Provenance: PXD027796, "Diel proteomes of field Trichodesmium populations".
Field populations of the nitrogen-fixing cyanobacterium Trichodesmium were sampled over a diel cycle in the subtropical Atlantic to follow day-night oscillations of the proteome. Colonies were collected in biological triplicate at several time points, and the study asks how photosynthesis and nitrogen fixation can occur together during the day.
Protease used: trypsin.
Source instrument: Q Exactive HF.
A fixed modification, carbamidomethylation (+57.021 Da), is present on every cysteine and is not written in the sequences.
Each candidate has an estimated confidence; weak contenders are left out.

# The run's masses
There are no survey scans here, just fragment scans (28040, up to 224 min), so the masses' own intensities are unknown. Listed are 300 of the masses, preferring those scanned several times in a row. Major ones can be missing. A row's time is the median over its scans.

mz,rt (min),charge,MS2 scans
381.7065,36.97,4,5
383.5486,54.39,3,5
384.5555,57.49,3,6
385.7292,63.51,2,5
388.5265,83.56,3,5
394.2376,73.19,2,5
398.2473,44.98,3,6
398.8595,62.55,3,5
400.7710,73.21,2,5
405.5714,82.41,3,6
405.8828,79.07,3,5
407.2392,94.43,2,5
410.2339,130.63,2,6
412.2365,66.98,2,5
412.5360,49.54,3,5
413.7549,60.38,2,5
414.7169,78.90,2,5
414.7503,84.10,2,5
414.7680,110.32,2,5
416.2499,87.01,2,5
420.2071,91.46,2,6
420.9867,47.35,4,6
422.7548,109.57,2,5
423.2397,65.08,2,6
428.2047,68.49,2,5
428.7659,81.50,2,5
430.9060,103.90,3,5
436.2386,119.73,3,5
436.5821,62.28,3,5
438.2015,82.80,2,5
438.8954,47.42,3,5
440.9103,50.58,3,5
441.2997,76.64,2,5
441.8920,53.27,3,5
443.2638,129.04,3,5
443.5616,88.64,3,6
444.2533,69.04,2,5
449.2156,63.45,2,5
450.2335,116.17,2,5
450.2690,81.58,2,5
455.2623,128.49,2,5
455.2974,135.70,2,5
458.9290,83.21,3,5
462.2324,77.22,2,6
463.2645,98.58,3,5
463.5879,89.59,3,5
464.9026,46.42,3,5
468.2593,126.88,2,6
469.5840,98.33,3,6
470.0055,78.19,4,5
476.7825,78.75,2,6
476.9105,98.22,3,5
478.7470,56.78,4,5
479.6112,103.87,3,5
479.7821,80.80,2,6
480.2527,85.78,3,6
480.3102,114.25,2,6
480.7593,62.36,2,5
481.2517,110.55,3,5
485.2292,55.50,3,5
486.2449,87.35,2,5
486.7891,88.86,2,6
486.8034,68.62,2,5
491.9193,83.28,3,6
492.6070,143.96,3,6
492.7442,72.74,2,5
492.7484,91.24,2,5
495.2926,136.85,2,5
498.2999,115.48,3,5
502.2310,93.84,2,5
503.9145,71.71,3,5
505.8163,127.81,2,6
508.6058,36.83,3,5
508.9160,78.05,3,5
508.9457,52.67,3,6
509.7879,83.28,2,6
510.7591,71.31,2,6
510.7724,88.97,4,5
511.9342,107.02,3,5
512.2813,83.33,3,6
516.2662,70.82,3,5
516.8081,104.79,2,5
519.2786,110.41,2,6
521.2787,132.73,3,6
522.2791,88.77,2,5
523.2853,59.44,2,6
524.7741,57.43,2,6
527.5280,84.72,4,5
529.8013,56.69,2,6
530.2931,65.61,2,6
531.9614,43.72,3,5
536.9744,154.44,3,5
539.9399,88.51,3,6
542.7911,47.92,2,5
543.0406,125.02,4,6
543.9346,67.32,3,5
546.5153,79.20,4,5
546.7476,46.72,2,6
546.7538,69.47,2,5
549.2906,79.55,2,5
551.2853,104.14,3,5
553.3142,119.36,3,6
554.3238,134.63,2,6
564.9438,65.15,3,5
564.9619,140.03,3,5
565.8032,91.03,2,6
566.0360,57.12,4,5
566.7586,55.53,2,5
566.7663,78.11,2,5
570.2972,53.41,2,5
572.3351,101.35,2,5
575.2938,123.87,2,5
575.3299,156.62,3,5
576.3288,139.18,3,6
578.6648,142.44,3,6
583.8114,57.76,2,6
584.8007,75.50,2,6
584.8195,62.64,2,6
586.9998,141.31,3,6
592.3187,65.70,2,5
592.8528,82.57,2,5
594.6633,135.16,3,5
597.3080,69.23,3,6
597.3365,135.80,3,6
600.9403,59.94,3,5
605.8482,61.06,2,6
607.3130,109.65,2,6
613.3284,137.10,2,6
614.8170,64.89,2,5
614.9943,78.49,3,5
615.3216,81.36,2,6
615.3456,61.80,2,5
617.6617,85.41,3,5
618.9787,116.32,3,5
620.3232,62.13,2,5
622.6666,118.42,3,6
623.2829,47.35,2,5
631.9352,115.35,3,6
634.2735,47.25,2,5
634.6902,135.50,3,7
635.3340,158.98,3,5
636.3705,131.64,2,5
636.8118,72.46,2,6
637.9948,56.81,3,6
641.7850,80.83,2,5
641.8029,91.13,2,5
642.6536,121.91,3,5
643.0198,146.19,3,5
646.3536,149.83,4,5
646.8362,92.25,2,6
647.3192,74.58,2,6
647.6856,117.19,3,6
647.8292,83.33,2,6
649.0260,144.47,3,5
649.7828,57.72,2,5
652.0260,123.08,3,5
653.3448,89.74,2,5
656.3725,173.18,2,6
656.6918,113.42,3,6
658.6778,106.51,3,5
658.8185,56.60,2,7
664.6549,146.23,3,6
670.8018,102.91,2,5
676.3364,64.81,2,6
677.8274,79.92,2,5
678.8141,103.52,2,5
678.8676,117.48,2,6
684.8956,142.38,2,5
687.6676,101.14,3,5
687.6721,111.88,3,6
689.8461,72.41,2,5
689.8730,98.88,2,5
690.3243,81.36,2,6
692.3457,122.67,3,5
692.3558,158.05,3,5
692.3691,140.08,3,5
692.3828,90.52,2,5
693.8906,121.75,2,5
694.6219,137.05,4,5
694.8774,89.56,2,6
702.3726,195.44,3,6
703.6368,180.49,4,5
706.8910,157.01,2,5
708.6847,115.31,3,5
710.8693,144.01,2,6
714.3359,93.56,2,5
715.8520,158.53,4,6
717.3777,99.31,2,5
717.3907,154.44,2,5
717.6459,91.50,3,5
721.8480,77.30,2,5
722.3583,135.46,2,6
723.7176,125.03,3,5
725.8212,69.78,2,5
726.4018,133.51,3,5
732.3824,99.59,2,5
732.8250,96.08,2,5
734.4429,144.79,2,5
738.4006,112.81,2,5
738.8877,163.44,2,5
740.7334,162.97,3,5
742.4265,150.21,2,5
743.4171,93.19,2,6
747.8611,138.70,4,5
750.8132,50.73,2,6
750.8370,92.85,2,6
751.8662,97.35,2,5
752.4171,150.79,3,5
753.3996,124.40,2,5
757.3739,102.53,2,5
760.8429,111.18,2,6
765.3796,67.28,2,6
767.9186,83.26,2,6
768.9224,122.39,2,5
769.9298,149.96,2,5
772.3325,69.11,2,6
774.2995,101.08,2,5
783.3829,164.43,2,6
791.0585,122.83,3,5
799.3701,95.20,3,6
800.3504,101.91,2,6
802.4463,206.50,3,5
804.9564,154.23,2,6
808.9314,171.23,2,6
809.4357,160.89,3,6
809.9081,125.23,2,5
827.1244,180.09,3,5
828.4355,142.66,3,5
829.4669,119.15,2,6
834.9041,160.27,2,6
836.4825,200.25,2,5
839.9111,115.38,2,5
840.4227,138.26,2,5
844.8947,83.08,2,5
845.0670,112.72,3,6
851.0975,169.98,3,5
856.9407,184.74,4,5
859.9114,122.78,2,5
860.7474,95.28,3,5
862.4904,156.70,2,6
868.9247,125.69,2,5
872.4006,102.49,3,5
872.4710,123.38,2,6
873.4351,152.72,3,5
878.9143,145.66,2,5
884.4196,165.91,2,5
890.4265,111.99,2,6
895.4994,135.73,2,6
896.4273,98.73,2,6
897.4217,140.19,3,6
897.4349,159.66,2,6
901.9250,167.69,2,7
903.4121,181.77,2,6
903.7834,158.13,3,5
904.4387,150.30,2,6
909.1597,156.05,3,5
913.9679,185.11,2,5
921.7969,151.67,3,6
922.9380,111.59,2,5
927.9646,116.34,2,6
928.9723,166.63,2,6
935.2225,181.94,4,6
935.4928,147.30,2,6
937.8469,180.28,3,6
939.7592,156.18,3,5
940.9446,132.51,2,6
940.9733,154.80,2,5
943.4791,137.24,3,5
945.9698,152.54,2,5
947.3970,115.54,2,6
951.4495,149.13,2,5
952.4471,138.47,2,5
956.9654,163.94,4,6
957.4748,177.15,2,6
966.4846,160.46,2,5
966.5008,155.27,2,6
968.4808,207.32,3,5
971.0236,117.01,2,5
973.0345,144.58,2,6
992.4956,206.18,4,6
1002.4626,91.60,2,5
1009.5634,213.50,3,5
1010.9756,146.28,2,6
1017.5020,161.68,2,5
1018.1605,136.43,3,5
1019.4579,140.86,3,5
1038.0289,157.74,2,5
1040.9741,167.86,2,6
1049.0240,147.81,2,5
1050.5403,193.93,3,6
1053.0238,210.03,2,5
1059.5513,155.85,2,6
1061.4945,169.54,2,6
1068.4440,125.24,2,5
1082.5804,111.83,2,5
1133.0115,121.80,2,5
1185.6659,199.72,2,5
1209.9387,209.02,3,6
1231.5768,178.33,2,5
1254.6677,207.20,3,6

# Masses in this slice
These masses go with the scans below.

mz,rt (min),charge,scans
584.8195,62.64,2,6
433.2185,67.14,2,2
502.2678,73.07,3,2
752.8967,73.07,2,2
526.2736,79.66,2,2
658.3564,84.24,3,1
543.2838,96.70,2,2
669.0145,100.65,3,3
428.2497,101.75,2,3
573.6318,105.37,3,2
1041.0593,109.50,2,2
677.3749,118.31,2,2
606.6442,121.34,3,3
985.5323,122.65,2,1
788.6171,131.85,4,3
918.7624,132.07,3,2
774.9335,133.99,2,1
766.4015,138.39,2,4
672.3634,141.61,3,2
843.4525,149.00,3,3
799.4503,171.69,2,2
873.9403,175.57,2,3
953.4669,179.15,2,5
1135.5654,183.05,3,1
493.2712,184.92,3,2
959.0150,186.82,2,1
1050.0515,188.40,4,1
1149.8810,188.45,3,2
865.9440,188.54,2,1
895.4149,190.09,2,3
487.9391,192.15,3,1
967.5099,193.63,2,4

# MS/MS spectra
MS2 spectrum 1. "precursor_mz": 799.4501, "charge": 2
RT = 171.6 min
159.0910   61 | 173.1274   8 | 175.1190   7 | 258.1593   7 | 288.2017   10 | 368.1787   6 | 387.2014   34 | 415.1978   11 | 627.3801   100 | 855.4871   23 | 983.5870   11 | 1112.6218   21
What it could be:
- SLWVEKIDPIELR 99%
Interpreted peaks:
159.0910 Imm-W
173.1274 a2
175.1190 y1
288.2017 y2
387.2014 b3
415.1978 internal-WVE
627.3801 y5
855.4871 y7
983.5870 y8
1112.6218 y9

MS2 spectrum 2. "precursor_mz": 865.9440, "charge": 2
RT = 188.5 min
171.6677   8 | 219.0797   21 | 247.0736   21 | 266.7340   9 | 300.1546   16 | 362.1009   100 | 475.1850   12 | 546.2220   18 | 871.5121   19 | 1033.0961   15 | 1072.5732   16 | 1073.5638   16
What it could be:
- DMDLALNSPTWNLIK 90%
Interpreted peaks:
219.0797 a2
247.0736 b2
300.1546 internal-DLA
362.1009 b3
475.1850 b4
546.2220 b5
1072.5732 y9

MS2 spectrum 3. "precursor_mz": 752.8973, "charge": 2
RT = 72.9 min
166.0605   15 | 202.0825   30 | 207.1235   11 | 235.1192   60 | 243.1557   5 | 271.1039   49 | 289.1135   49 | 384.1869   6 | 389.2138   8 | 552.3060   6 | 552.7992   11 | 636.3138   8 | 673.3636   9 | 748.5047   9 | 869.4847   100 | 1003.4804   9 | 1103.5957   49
What it could be:
- SNSIPHPINGVGGGAK 90%
Interpreted peaks:
202.0825 b2
207.1235 internal-PH-CO
235.1192 internal-PH
271.1039 b3-H2O
289.1135 b3
384.1869 b4-H2O
389.2138 y5
552.3060 y12 2+
636.3138 b6
869.4847 y10
1103.5957 y12

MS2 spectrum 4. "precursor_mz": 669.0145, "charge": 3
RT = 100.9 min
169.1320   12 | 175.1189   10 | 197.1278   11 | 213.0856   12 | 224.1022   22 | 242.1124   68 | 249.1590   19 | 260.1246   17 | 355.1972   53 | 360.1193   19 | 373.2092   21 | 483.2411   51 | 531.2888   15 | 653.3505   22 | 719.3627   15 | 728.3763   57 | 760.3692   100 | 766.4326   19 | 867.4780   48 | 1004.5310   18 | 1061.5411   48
What it could be:
- ASTIIPDM(ox)VGHTIAVHNGR 99%
Interpreted peaks:
175.1189 y1
213.0856 internal-PD
242.1124 b3-H2O
260.1246 b3
355.1972 b4-H2O
360.1193 internal-PDM(ox)
373.2092 b4
483.2411 y4
531.2888 y10 2+
653.3505 y6
728.3763 y14-CH4SO 2+
760.3692 y14 2+
766.4326 y7
867.4780 y8
1004.5310 y9
1061.5411 y10

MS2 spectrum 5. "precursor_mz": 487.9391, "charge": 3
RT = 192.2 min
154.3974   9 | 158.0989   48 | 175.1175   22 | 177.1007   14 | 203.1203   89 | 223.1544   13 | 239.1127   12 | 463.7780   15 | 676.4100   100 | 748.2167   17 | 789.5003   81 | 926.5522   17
What it could be:
- MVGFTHIFQLLR 90%
Interpreted peaks:
175.1175 y1
203.1203 a2
239.1127 internal-TH
463.7780 y7 2+
676.4100 y5
789.5003 y6
926.5522 y7

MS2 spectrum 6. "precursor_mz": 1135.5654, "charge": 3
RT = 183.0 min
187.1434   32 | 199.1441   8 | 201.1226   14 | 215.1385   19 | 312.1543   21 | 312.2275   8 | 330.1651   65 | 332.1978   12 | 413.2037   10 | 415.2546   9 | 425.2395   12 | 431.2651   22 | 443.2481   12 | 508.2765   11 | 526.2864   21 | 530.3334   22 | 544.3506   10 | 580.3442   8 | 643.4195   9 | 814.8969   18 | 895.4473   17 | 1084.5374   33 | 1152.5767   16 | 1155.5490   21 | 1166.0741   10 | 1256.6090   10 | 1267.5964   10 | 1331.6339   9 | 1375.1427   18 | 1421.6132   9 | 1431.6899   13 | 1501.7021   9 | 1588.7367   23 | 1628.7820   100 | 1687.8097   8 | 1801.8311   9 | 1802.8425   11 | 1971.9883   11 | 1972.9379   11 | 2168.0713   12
What it could be: no reliable match

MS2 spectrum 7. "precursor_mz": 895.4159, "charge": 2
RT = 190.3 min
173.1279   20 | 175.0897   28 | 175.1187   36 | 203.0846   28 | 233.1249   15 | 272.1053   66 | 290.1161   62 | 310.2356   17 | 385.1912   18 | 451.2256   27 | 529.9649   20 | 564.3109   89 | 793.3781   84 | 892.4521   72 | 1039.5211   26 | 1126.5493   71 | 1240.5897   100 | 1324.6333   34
What it could be:
- AMSIM(ox)NSFVNDIFER 99%
Interpreted peaks:
175.0897 a2
175.1187 y1
203.0846 b2
272.1053 b3-H2O
290.1161 b3
385.1912 b4-H2O
451.2256 y3
564.3109 y4
793.3781 y6
892.4521 y7
1039.5211 y8
1126.5493 y9
1240.5897 y10

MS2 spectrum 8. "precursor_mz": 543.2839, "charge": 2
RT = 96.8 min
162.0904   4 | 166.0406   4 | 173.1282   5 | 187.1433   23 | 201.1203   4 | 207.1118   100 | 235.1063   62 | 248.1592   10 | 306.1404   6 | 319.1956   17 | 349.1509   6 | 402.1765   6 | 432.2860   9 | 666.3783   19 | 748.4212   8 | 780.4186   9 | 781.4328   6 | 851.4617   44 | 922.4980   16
What it could be:
- YAANSFLATK 99%
Interpreted peaks:
207.1118 a2
235.1063 b2
248.1592 y2
306.1404 b3
319.1956 y3
349.1509 internal-NSF
402.1765 b4-H2O
432.2860 y4
666.3783 y6
780.4186 y7
851.4617 y8
922.4980 y9

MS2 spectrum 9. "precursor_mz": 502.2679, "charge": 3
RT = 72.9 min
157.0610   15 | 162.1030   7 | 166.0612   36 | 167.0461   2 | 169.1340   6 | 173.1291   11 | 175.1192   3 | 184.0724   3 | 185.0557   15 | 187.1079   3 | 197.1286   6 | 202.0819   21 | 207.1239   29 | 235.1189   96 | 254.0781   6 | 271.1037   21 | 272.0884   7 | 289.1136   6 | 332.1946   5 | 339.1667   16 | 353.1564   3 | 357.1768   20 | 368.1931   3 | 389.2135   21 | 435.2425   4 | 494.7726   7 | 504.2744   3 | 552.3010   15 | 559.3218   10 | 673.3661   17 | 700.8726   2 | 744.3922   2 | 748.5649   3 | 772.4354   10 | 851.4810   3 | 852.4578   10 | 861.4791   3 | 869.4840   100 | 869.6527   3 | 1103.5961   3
The same neutral mass as scan 3, at another charge and at about the same time. The peaks in common include that scan's b2, b3, y5, y10, y12 and y12 2+.
What it could be:
- SNSIPHPINGVGGGAK 90%
Interpreted peaks:
184.0724 b2-H2O
185.0557 b2-NH3
202.0819 b2
207.1239 internal-PH-CO
235.1189 internal-PH
271.1037 b3-H2O
272.0884 b3-NH3
289.1136 b3
332.1946 y4
389.2135 y5
435.2425 y10 2+
552.3010 y12 2+
700.8726 y15-NH3 2+
772.4354 y9
852.4578 y10-NH3
869.4840 y10
1103.5961 y12

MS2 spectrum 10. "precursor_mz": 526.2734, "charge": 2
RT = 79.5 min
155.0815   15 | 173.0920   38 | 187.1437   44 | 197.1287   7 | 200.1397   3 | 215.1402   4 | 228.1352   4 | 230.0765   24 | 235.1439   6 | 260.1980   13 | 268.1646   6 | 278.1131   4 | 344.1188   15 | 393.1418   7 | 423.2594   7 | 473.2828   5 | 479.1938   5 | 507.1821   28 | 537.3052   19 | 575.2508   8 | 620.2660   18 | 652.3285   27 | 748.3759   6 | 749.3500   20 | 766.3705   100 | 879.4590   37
What it could be:
- ATINDNYLK 99%
Interpreted peaks:
155.0815 b2-H2O
173.0920 b2
187.1437 internal-TI-CO
197.1287 internal-TI-H2O
200.1397 internal-IN-CO
215.1402 internal-TI
228.1352 internal-IN
230.0765 internal-ND
260.1980 y2
268.1646 b3-H2O
278.1131 internal-NY
344.1188 internal-NDN
393.1418 internal-DNY
423.2594 y3
507.1821 internal-NDNY
537.3052 y4
652.3285 y5
749.3500 y6-NH3
766.3705 y6
879.4590 y7

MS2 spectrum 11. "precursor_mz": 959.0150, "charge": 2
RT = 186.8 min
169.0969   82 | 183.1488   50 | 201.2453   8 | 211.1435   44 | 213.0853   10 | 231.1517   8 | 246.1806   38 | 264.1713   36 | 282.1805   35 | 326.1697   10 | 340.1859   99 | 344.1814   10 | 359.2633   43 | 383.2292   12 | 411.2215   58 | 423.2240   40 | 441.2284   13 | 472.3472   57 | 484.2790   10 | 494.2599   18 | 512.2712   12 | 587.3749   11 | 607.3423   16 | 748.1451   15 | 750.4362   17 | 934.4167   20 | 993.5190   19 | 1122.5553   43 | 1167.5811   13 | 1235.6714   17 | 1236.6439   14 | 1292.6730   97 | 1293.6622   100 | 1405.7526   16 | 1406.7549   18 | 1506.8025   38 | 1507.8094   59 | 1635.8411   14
What it could be:
- APLETLGLENEYDILVK 99%
Interpreted peaks:
169.0969 b2
183.1488 internal-PL-CO
211.1435 internal-PL
246.1806 y2
264.1713 b3-H2O
282.1805 b3
326.1697 internal-LET-H2O
340.1859 internal-PLE
344.1814 internal-LET
359.2633 y3
383.2292 a4
411.2215 b4
472.3472 y4
494.2599 b5-H2O
512.2712 b5
587.3749 y5
607.3423 b6-H2O
750.4362 y6
993.5190 y8
1122.5553 y9
1167.5811 b11
1292.6730 y11
1405.7526 y12
1406.7549 y12 M+1
1506.8025 y13
1507.8094 y13 M+1
1635.8411 y14

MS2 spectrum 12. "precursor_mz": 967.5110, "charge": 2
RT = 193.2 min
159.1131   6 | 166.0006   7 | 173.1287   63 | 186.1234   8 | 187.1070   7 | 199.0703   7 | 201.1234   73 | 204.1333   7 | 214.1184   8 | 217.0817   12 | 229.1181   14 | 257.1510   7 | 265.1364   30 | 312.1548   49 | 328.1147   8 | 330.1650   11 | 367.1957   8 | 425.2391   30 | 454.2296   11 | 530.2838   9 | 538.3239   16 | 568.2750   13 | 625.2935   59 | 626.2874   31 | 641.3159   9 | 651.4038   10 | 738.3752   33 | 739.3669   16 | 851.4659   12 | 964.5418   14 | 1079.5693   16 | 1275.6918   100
What it could be:
- SLLDTEPVDLLIGNSYGK 99%
Interpreted peaks:
173.1287 a2
186.1234 y2-H2O
187.1070 y2-NH3
199.0703 internal-DT-H2O
201.1234 b2
204.1333 y2
217.0817 internal-DT
229.1181 internal-LD
312.1548 internal-PVD
330.1650 internal-LDT
367.1957 y3
425.2391 internal-PVDL
454.2296 y4
530.2838 b5
538.3239 internal-PVDLL
568.2750 y5
625.2935 y6
641.3159 b6-H2O
651.4038 internal-PVDLLI
738.3752 y7
851.4659 y8
964.5418 y9
1079.5693 y10
1275.6918 y12

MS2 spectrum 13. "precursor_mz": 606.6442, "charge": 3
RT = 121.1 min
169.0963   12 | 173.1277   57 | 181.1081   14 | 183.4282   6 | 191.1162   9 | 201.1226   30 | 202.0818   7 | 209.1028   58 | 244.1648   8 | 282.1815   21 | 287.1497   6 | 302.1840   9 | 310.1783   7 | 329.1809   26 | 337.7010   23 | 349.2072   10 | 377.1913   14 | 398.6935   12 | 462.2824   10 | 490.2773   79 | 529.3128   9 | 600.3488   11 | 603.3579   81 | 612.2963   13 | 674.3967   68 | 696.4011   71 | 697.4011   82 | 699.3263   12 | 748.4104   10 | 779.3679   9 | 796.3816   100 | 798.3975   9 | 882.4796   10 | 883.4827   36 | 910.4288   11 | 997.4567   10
What it could be:
- HAPAILAFSNPSTNSYK 99%
Interpreted peaks:
169.0963 internal-AP
181.1081 a2
202.0818 internal-SN
209.1028 b2
282.1815 internal-PAI
302.1840 b6 2+
310.1783 y2
337.7010 b7 2+
377.1913 b4
398.6935 y7 2+
462.2824 a5
490.2773 b5
603.3579 b6
612.2963 y5
674.3967 b7
699.3263 y6
796.3816 y7
910.4288 y8
997.4567 y9

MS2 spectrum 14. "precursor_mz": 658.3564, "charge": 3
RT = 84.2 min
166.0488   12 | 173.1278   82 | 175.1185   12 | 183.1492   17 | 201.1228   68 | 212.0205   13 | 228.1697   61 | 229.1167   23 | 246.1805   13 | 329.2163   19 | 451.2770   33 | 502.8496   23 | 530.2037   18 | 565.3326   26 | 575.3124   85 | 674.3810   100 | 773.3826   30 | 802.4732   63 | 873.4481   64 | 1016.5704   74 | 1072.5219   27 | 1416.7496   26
What it could be:
- VKTVEGDDIDVKVSNAGVK 99%
Interpreted peaks:
173.1278 internal-TV-CO
201.1228 internal-TV
228.1697 b2
229.1167 internal-VE
246.1805 y2
329.2163 b3
451.2770 y9 2+
565.3326 y11 2+
575.3124 y6
674.3810 y7
773.3826 y15 2+
802.4732 y8
873.4481 y17 2+
1016.5704 y10
1072.5219 b10
1416.7496 y14

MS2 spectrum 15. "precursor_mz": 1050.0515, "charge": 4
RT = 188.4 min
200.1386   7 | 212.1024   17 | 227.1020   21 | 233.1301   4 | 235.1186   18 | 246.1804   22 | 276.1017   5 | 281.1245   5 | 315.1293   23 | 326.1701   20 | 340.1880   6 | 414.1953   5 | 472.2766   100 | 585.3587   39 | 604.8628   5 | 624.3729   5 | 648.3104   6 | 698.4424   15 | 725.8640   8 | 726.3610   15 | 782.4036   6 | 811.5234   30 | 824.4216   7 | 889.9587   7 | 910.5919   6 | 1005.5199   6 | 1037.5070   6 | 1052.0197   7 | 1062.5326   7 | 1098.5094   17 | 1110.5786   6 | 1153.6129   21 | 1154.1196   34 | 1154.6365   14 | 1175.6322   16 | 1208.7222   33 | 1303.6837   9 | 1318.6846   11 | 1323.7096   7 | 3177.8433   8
What it could be:
- GEQVPHPFIGIQM(ox)ITLNPEIAKENNSDPNSVLILPEVK 90%
Interpreted peaks:
200.1386 internal-AK
212.1024 internal-NP
227.1020 internal-PE
235.1186 internal-PH
246.1804 y2
276.1017 internal-QM(ox)
315.1293 b3
326.1701 internal-PEV
340.1880 internal-PEI
414.1953 b4
472.2766 y4
585.3587 y5
604.8628 y11 2+
624.3729 internal-PNSVLI
648.3104 b6
698.4424 y6
725.8640 b13 2+
782.4036 b14 2+
811.5234 y7
824.4216 b15-NH3 2+
910.5919 y8
1005.5199 b9
1062.5326 b10
1153.6129 y21 2+
1154.1196 y21 2+ M+1
1175.6322 b11
1208.7222 y11
1303.6837 b12

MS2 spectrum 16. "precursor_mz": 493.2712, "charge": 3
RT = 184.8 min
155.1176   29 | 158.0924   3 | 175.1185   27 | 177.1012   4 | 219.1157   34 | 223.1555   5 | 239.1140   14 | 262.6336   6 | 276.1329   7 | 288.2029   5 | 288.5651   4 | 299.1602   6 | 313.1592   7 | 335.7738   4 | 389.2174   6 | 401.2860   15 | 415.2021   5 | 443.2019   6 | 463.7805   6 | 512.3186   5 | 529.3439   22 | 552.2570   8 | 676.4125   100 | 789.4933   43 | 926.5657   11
Relative to scan 5, the neutral mass is about 16.00 Da heavier. The peaks in common include scan 5's y1, y5, y6 and y7 2+.
What it could be:
- M(ox)VGFTHIFQLLR 99%
Interpreted peaks:
158.0924 y1-NH3
175.1185 y1
219.1157 a2
239.1140 internal-TH
276.1329 internal-FQ
288.2029 y2
389.2174 internal-IFQ
401.2860 y3
443.2019 internal-GFTH
463.7805 y7 2+
512.3186 y4-NH3
529.3439 y4
676.4125 y5
789.4933 y6

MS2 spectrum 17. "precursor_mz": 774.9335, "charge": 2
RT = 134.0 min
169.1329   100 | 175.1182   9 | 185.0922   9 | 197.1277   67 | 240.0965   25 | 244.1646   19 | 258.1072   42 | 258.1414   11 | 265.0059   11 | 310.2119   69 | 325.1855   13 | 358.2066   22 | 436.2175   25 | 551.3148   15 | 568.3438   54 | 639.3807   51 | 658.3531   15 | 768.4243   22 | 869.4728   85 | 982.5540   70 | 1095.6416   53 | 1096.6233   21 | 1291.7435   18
What it could be:
- EQPVLLTEAPLNPK 99%
Interpreted peaks:
169.1329 internal-PV-CO
197.1277 internal-PV
240.0965 b2-H2O
244.1646 y2
258.1072 b2
310.2119 internal-PVL
325.1855 internal-QPV
358.2066 y3
436.2175 b4-H2O
551.3148 y5-NH3
568.3438 y5
639.3807 y6
768.4243 y7
869.4728 y8
982.5540 y9
1095.6416 y10
1291.7435 y12

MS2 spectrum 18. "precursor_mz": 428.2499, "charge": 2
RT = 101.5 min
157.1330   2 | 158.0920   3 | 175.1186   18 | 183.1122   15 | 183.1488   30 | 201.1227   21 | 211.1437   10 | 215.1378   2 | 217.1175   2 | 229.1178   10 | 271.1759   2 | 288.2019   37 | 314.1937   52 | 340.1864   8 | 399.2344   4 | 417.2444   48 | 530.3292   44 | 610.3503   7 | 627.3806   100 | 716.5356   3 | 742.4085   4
Relative to scan 1, the neutral mass is about 742.40 Da lighter. Recurring here: that scan's y1, y2 and y5.
What it could be:
- IDPIELR 95%
Interpreted peaks:
158.0920 y1-NH3
175.1186 y1
183.1488 internal-PI-CO
201.1227 a2
211.1437 internal-PI
229.1178 b2
271.1759 y2-NH3
288.2019 y2
314.1937 y5 2+
340.1864 internal-PIE
399.2344 y3-H2O
417.2444 y3
530.3292 y4
610.3503 y5-NH3
627.3806 y5
742.4085 y6

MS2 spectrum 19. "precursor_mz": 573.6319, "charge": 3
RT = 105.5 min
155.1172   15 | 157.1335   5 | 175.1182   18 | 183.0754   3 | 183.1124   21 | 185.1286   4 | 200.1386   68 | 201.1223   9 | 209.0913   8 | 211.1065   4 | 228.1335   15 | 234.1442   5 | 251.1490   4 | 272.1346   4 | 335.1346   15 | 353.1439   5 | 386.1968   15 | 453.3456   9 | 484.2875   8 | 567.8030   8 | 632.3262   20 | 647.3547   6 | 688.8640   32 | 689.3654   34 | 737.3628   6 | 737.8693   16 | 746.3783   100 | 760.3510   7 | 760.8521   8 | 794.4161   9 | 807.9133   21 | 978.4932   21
What it could be:
- NLDIERPTYTNLNR 80%
- NLDIER(me)PSYTNLNR 5%
Interpreted peaks (best match):
175.1182 y1
200.1386 a2
211.1065 b2-NH3
228.1335 b2
272.1346 y2-NH3
567.8030 y9 2+
632.3262 y10 2+
688.8640 y11 2+
689.3654 y11 2+ M+1
737.8693 y12-NH3 2+
746.3783 y12 2+
978.4932 y8

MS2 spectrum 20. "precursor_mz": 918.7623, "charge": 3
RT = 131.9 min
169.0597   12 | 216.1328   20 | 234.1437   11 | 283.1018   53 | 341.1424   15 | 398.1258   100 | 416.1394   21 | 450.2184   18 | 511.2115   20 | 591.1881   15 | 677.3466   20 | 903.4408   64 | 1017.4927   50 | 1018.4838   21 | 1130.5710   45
What it could be:
- EGNDLYN(deam)EMIESKVINPENLSESK via the M+1 peak 80%
- EGNDLYNEMIESKVINPENLSESK via the M+2 peak 5%
A deamidated peptide is hard to tell from a heavier isotope of the unmodified one.
Interpreted peaks (best match):
169.0597 b2-H2O
216.1328 y2-H2O
234.1437 y2
283.1018 b3-H2O
341.1424 internal-NPE
398.1258 b4-H2O
416.1394 b4
450.2184 y4
511.2115 b5-H2O
677.3466 y6
903.4408 y8
1017.4927 y9
1130.5710 y10

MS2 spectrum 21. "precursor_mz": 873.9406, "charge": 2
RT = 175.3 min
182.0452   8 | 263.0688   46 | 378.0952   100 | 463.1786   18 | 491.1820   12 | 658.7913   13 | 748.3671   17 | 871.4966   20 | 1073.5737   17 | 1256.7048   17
Against scan 2, the neutral mass is about 15.99 Da heavier. Moved by the same mass: that scan's b2 to 263.0688, b3 to 378.0952, b4 to 491.1820.
What it could be:
- DM(ox)DLALNSPTWNLIK 90%
Interpreted peaks:
263.0688 b2
378.0952 b3
491.1820 b4
871.4966 y7
1256.7048 y11

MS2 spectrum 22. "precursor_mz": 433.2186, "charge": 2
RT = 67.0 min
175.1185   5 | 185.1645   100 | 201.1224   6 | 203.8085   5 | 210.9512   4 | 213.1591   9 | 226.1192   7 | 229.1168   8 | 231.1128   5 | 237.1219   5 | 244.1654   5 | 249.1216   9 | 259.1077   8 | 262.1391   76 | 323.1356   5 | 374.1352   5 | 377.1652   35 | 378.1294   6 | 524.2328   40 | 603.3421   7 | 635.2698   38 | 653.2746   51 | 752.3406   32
What it could be:
- IVEFDDK 85%
Interpreted peaks:
185.1645 a2
201.1224 internal-VE-CO
213.1591 b2
229.1168 internal-VE
262.1391 y2
377.1652 y3
378.1294 internal-FDD
524.2328 y4
635.2698 y5-H2O
653.2746 y5
752.3406 y6

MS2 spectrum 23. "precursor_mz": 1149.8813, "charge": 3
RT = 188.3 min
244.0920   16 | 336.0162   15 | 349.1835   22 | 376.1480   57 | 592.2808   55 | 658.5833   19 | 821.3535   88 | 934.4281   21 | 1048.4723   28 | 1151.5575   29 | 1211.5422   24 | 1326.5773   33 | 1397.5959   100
What it could be:
- ITNE(me)EIGFETTPYD(me)VSLIADYNIGGDGWSSR 5%
- ITNEE(me)IGFETTPYD(me)VSLIADYNIGGDGWSSR 5%
- ITNEEIGFE(me)TTPYD(me)VSLIADYNIGGDGWSSR 5%
- ITNE(me)E(me)IGFETTPYDVSLIADYNIGGDGWSSR 5%
These differ only in where the modification sits.
Interpreted peaks (best match):
349.1835 y3
592.2808 y5
821.3535 y8
934.4281 y9
1048.4723 y10
1211.5422 y11
1326.5773 y12
1397.5959 y13

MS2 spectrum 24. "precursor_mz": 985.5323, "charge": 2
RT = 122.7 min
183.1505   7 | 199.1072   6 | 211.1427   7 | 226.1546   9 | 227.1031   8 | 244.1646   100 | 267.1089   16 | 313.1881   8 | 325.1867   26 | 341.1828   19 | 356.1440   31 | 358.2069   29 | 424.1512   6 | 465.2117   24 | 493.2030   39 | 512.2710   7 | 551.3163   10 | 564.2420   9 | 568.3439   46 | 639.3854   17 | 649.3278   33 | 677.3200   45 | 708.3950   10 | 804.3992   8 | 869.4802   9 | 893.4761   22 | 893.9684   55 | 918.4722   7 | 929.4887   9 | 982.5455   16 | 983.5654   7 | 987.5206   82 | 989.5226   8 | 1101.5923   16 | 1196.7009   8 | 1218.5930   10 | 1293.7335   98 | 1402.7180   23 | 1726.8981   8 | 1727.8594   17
What it could be:
- VAPEE(me)HPTLLTEAPLNPK 15%
- VAPE(me)EHPTLLTEAPLNPK 15%
These differ only in where the modification sits.
Interpreted peaks (best match):
183.1505 internal-PL-CO
199.1072 internal-PT
211.1427 internal-PL
226.1546 y2-H2O
227.1031 internal-PE
244.1646 y2
325.1867 internal-PLN
341.1828 y3-NH3
358.2069 y3
551.3163 y5-NH3
568.3439 y5
639.3854 y6
649.3278 a6
677.3200 b6
869.4802 y8
982.5455 y9
1101.5923 b10
1196.7009 y11
1293.7335 y12
1402.7180 b13
1726.8981 b16

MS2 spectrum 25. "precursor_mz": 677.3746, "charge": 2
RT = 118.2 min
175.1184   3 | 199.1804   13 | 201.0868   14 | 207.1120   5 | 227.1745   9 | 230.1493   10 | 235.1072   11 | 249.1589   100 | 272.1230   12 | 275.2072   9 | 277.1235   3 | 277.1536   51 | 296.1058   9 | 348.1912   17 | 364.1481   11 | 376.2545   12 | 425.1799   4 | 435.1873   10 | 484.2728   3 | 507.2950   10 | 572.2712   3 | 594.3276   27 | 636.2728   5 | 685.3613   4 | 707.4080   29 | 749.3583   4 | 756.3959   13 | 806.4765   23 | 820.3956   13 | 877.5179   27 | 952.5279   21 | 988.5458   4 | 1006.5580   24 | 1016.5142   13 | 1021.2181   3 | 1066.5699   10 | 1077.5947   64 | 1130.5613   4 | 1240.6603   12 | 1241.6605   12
What it could be:
- IYAEAVLSMTKK 99%
Interpreted peaks:
201.0868 internal-AE
207.1120 internal-YA-CO
230.1493 internal-TK
235.1072 internal-YA
249.1589 a2
272.1230 internal-AEA
275.2072 y2
277.1536 b2
348.1912 b3
364.1481 internal-YAE
376.2545 y3
435.1873 internal-YAEA
507.2950 y4
594.3276 y5
707.4080 y6
806.4765 y7
877.5179 y8
988.5458 y9-H2O
1006.5580 y9
1077.5947 y10
1240.6603 y11
1241.6605 y11 M+1

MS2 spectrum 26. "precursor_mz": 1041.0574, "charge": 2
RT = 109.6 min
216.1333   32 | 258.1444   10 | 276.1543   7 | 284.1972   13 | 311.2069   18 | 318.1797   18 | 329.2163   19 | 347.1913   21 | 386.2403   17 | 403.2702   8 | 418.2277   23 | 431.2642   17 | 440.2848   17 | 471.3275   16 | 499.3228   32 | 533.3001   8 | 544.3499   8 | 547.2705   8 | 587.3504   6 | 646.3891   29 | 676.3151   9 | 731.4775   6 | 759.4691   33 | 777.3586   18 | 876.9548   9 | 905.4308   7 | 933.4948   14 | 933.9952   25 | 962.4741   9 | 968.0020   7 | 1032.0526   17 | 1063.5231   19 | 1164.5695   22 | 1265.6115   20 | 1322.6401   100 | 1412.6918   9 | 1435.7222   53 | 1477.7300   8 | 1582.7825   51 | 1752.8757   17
What it could be: no peptide assigned

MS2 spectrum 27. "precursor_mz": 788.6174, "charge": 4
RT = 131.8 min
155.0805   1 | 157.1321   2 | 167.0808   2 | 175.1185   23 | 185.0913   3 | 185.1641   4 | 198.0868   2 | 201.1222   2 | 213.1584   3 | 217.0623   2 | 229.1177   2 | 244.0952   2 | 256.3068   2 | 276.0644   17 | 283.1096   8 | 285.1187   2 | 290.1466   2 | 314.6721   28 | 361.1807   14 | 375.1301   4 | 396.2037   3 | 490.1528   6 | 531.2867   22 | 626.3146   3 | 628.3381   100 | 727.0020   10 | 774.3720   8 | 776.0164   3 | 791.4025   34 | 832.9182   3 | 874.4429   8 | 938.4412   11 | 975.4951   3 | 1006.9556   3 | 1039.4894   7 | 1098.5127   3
What it could be:
- CDVDIRKDLYANTVM(ox)SGGTTM(ox)YPGIADR 90%
Interpreted peaks:
155.0805 internal-PG
175.1185 y1
201.1222 internal-TV
229.1177 internal-DI
276.0644 b2
290.1466 y2
314.6721 y6 2+
361.1807 y3
375.1301 b3
396.2037 y7 2+
490.1528 b4
531.2867 y5
628.3381 y6
774.3720 y7-NH3
791.4025 y7
874.4429 y8-CH4SO
938.4412 y8
1039.4894 y9
1098.5127 b9-NH3

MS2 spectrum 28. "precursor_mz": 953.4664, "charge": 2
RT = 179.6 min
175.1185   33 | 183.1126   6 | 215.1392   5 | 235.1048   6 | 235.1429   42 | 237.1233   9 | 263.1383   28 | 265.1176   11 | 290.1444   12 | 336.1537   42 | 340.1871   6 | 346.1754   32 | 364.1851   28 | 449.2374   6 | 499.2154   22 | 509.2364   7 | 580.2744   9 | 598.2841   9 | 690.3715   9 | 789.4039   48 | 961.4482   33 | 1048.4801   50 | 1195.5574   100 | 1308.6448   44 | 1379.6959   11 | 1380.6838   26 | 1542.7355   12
What it could be: not identified

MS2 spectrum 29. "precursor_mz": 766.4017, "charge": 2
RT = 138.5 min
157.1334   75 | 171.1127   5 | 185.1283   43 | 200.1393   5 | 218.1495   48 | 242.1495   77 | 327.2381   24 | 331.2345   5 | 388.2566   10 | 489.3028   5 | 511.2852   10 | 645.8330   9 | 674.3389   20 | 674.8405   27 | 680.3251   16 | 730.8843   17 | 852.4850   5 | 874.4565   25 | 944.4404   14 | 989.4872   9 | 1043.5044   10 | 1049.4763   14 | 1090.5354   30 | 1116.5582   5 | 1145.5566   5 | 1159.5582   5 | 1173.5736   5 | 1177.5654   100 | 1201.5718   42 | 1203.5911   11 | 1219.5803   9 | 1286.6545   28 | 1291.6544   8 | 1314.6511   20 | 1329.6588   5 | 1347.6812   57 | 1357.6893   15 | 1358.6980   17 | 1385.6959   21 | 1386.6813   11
What it could be:
- ALGISTDTYVTGLAK, carrying a sodium ion in place of a proton (+21.982 Da) at an undetermined site 90%
Interpreted peaks:
157.1334 a2
171.1127 internal-LG
185.1283 b2
200.1393 y2-H2O
218.1495 y2
242.1495 b3
331.2345 y3
388.2566 y4
489.3028 y5
645.8330 y12 2+
674.3389 y13 2+
674.8405 y13 2+ M+1
680.3251 b7
730.8843 y14 2+
852.4850 y8
944.4404 b9
989.4872 y9
1043.5044 b10
1090.5354 y10
1159.5582 y11-H2O
1173.5736 a12
1177.5654 y11
1201.5718 b12
1286.6545 a13
1314.6511 b13
1329.6588 y13-H2O
1347.6812 y13
1357.6893 a14
1358.6980 a14 M+1
1385.6959 b14

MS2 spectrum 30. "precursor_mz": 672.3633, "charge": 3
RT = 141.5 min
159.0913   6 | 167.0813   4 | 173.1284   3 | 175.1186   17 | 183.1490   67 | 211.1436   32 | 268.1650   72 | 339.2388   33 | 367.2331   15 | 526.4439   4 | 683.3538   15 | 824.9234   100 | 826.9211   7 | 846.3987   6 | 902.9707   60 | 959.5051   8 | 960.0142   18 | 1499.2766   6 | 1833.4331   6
What it could be:
- PIGVPSVPYRLPGSQYER 90%
Interpreted peaks:
175.1186 y1
183.1490 a2
211.1436 b2
268.1650 b3
339.2388 a4
367.2331 b4
683.3538 y11 2+
824.9234 y14 2+
902.9707 y16 2+
959.5051 y17 2+
960.0142 y17 2+ M+1

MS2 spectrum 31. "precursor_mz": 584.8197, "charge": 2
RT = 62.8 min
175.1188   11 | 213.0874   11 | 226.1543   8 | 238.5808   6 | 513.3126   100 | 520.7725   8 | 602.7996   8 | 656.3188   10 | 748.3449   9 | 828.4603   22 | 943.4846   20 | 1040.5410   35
What it could be:
- KPDLSDPQLR 99%
Interpreted peaks:
175.1188 y1
213.0874 internal-PD
226.1543 b2
513.3126 y4
520.7725 y9 2+
656.3188 b6
828.4603 y7
943.4846 y8
1040.5410 y9

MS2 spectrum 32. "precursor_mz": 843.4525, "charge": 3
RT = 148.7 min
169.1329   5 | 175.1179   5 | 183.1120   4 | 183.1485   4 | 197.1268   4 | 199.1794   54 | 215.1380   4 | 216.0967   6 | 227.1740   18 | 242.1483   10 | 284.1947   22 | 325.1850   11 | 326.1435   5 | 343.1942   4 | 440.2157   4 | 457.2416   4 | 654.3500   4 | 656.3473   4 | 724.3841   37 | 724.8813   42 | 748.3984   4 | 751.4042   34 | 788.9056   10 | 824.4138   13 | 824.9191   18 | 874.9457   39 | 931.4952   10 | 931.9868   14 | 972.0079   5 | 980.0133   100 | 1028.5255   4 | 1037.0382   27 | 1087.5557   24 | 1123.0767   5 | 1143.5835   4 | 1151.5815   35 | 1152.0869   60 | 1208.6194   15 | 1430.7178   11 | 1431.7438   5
What it could be: unidentified

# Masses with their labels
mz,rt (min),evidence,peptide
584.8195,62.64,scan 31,KPDLSDPQLR
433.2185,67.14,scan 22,IVEFDDK
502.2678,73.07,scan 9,SNSIPHPINGVGGGAK
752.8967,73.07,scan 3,SNSIPHPINGVGGGAK
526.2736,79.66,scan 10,ATINDNYLK
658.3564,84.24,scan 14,VKTVEGDDIDVKVSNAGVK
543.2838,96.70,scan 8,YAANSFLATK
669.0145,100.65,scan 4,ASTIIPDM(ox)VGHTIAVHNGR
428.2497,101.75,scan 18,IDPIELR
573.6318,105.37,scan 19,NLDIERPTYTNLNR (uncertain)
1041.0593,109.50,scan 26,unknown
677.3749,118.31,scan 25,IYAEAVLSMTKK
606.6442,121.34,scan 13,HAPAILAFSNPSTNSYK
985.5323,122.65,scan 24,VAPEE(me)HPTLLTEAPLNPK (only a guess)
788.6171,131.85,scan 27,CDVDIRKDLYANTVM(ox)SGGTTM(ox)YPGIADR
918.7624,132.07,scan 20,EGNDLYN(deam)EMIESKVINPENLSESK via the M+1 peak (uncertain)
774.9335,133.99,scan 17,EQPVLLTEAPLNPK
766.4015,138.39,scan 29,"ALGISTDTYVTGLAK and a sodium ion in place of a proton (+21.982 Da), position not fixed by the fragments"
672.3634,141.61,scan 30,PIGVPSVPYRLPGSQYER
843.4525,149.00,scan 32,unknown
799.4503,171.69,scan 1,SLWVEKIDPIELR
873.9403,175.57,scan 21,DM(ox)DLALNSPTWNLIK
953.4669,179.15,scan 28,unknown
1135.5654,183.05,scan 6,unknown
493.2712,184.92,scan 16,M(ox)VGFTHIFQLLR
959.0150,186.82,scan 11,APLETLGLENEYDILVK
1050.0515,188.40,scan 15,GEQVPHPFIGIQM(ox)ITLNPEIAKENNSDPNSVLILPEVK
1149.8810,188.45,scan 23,ITNE(me)EIGFETTPYD(me)VSLIADYNIGGDGWSSR (only a guess)
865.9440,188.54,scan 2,DMDLALNSPTWNLIK
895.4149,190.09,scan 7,AMSIM(ox)NSFVNDIFER
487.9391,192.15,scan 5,MVGFTHIFQLLR
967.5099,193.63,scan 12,SLLDTEPVDLLIGNSYGK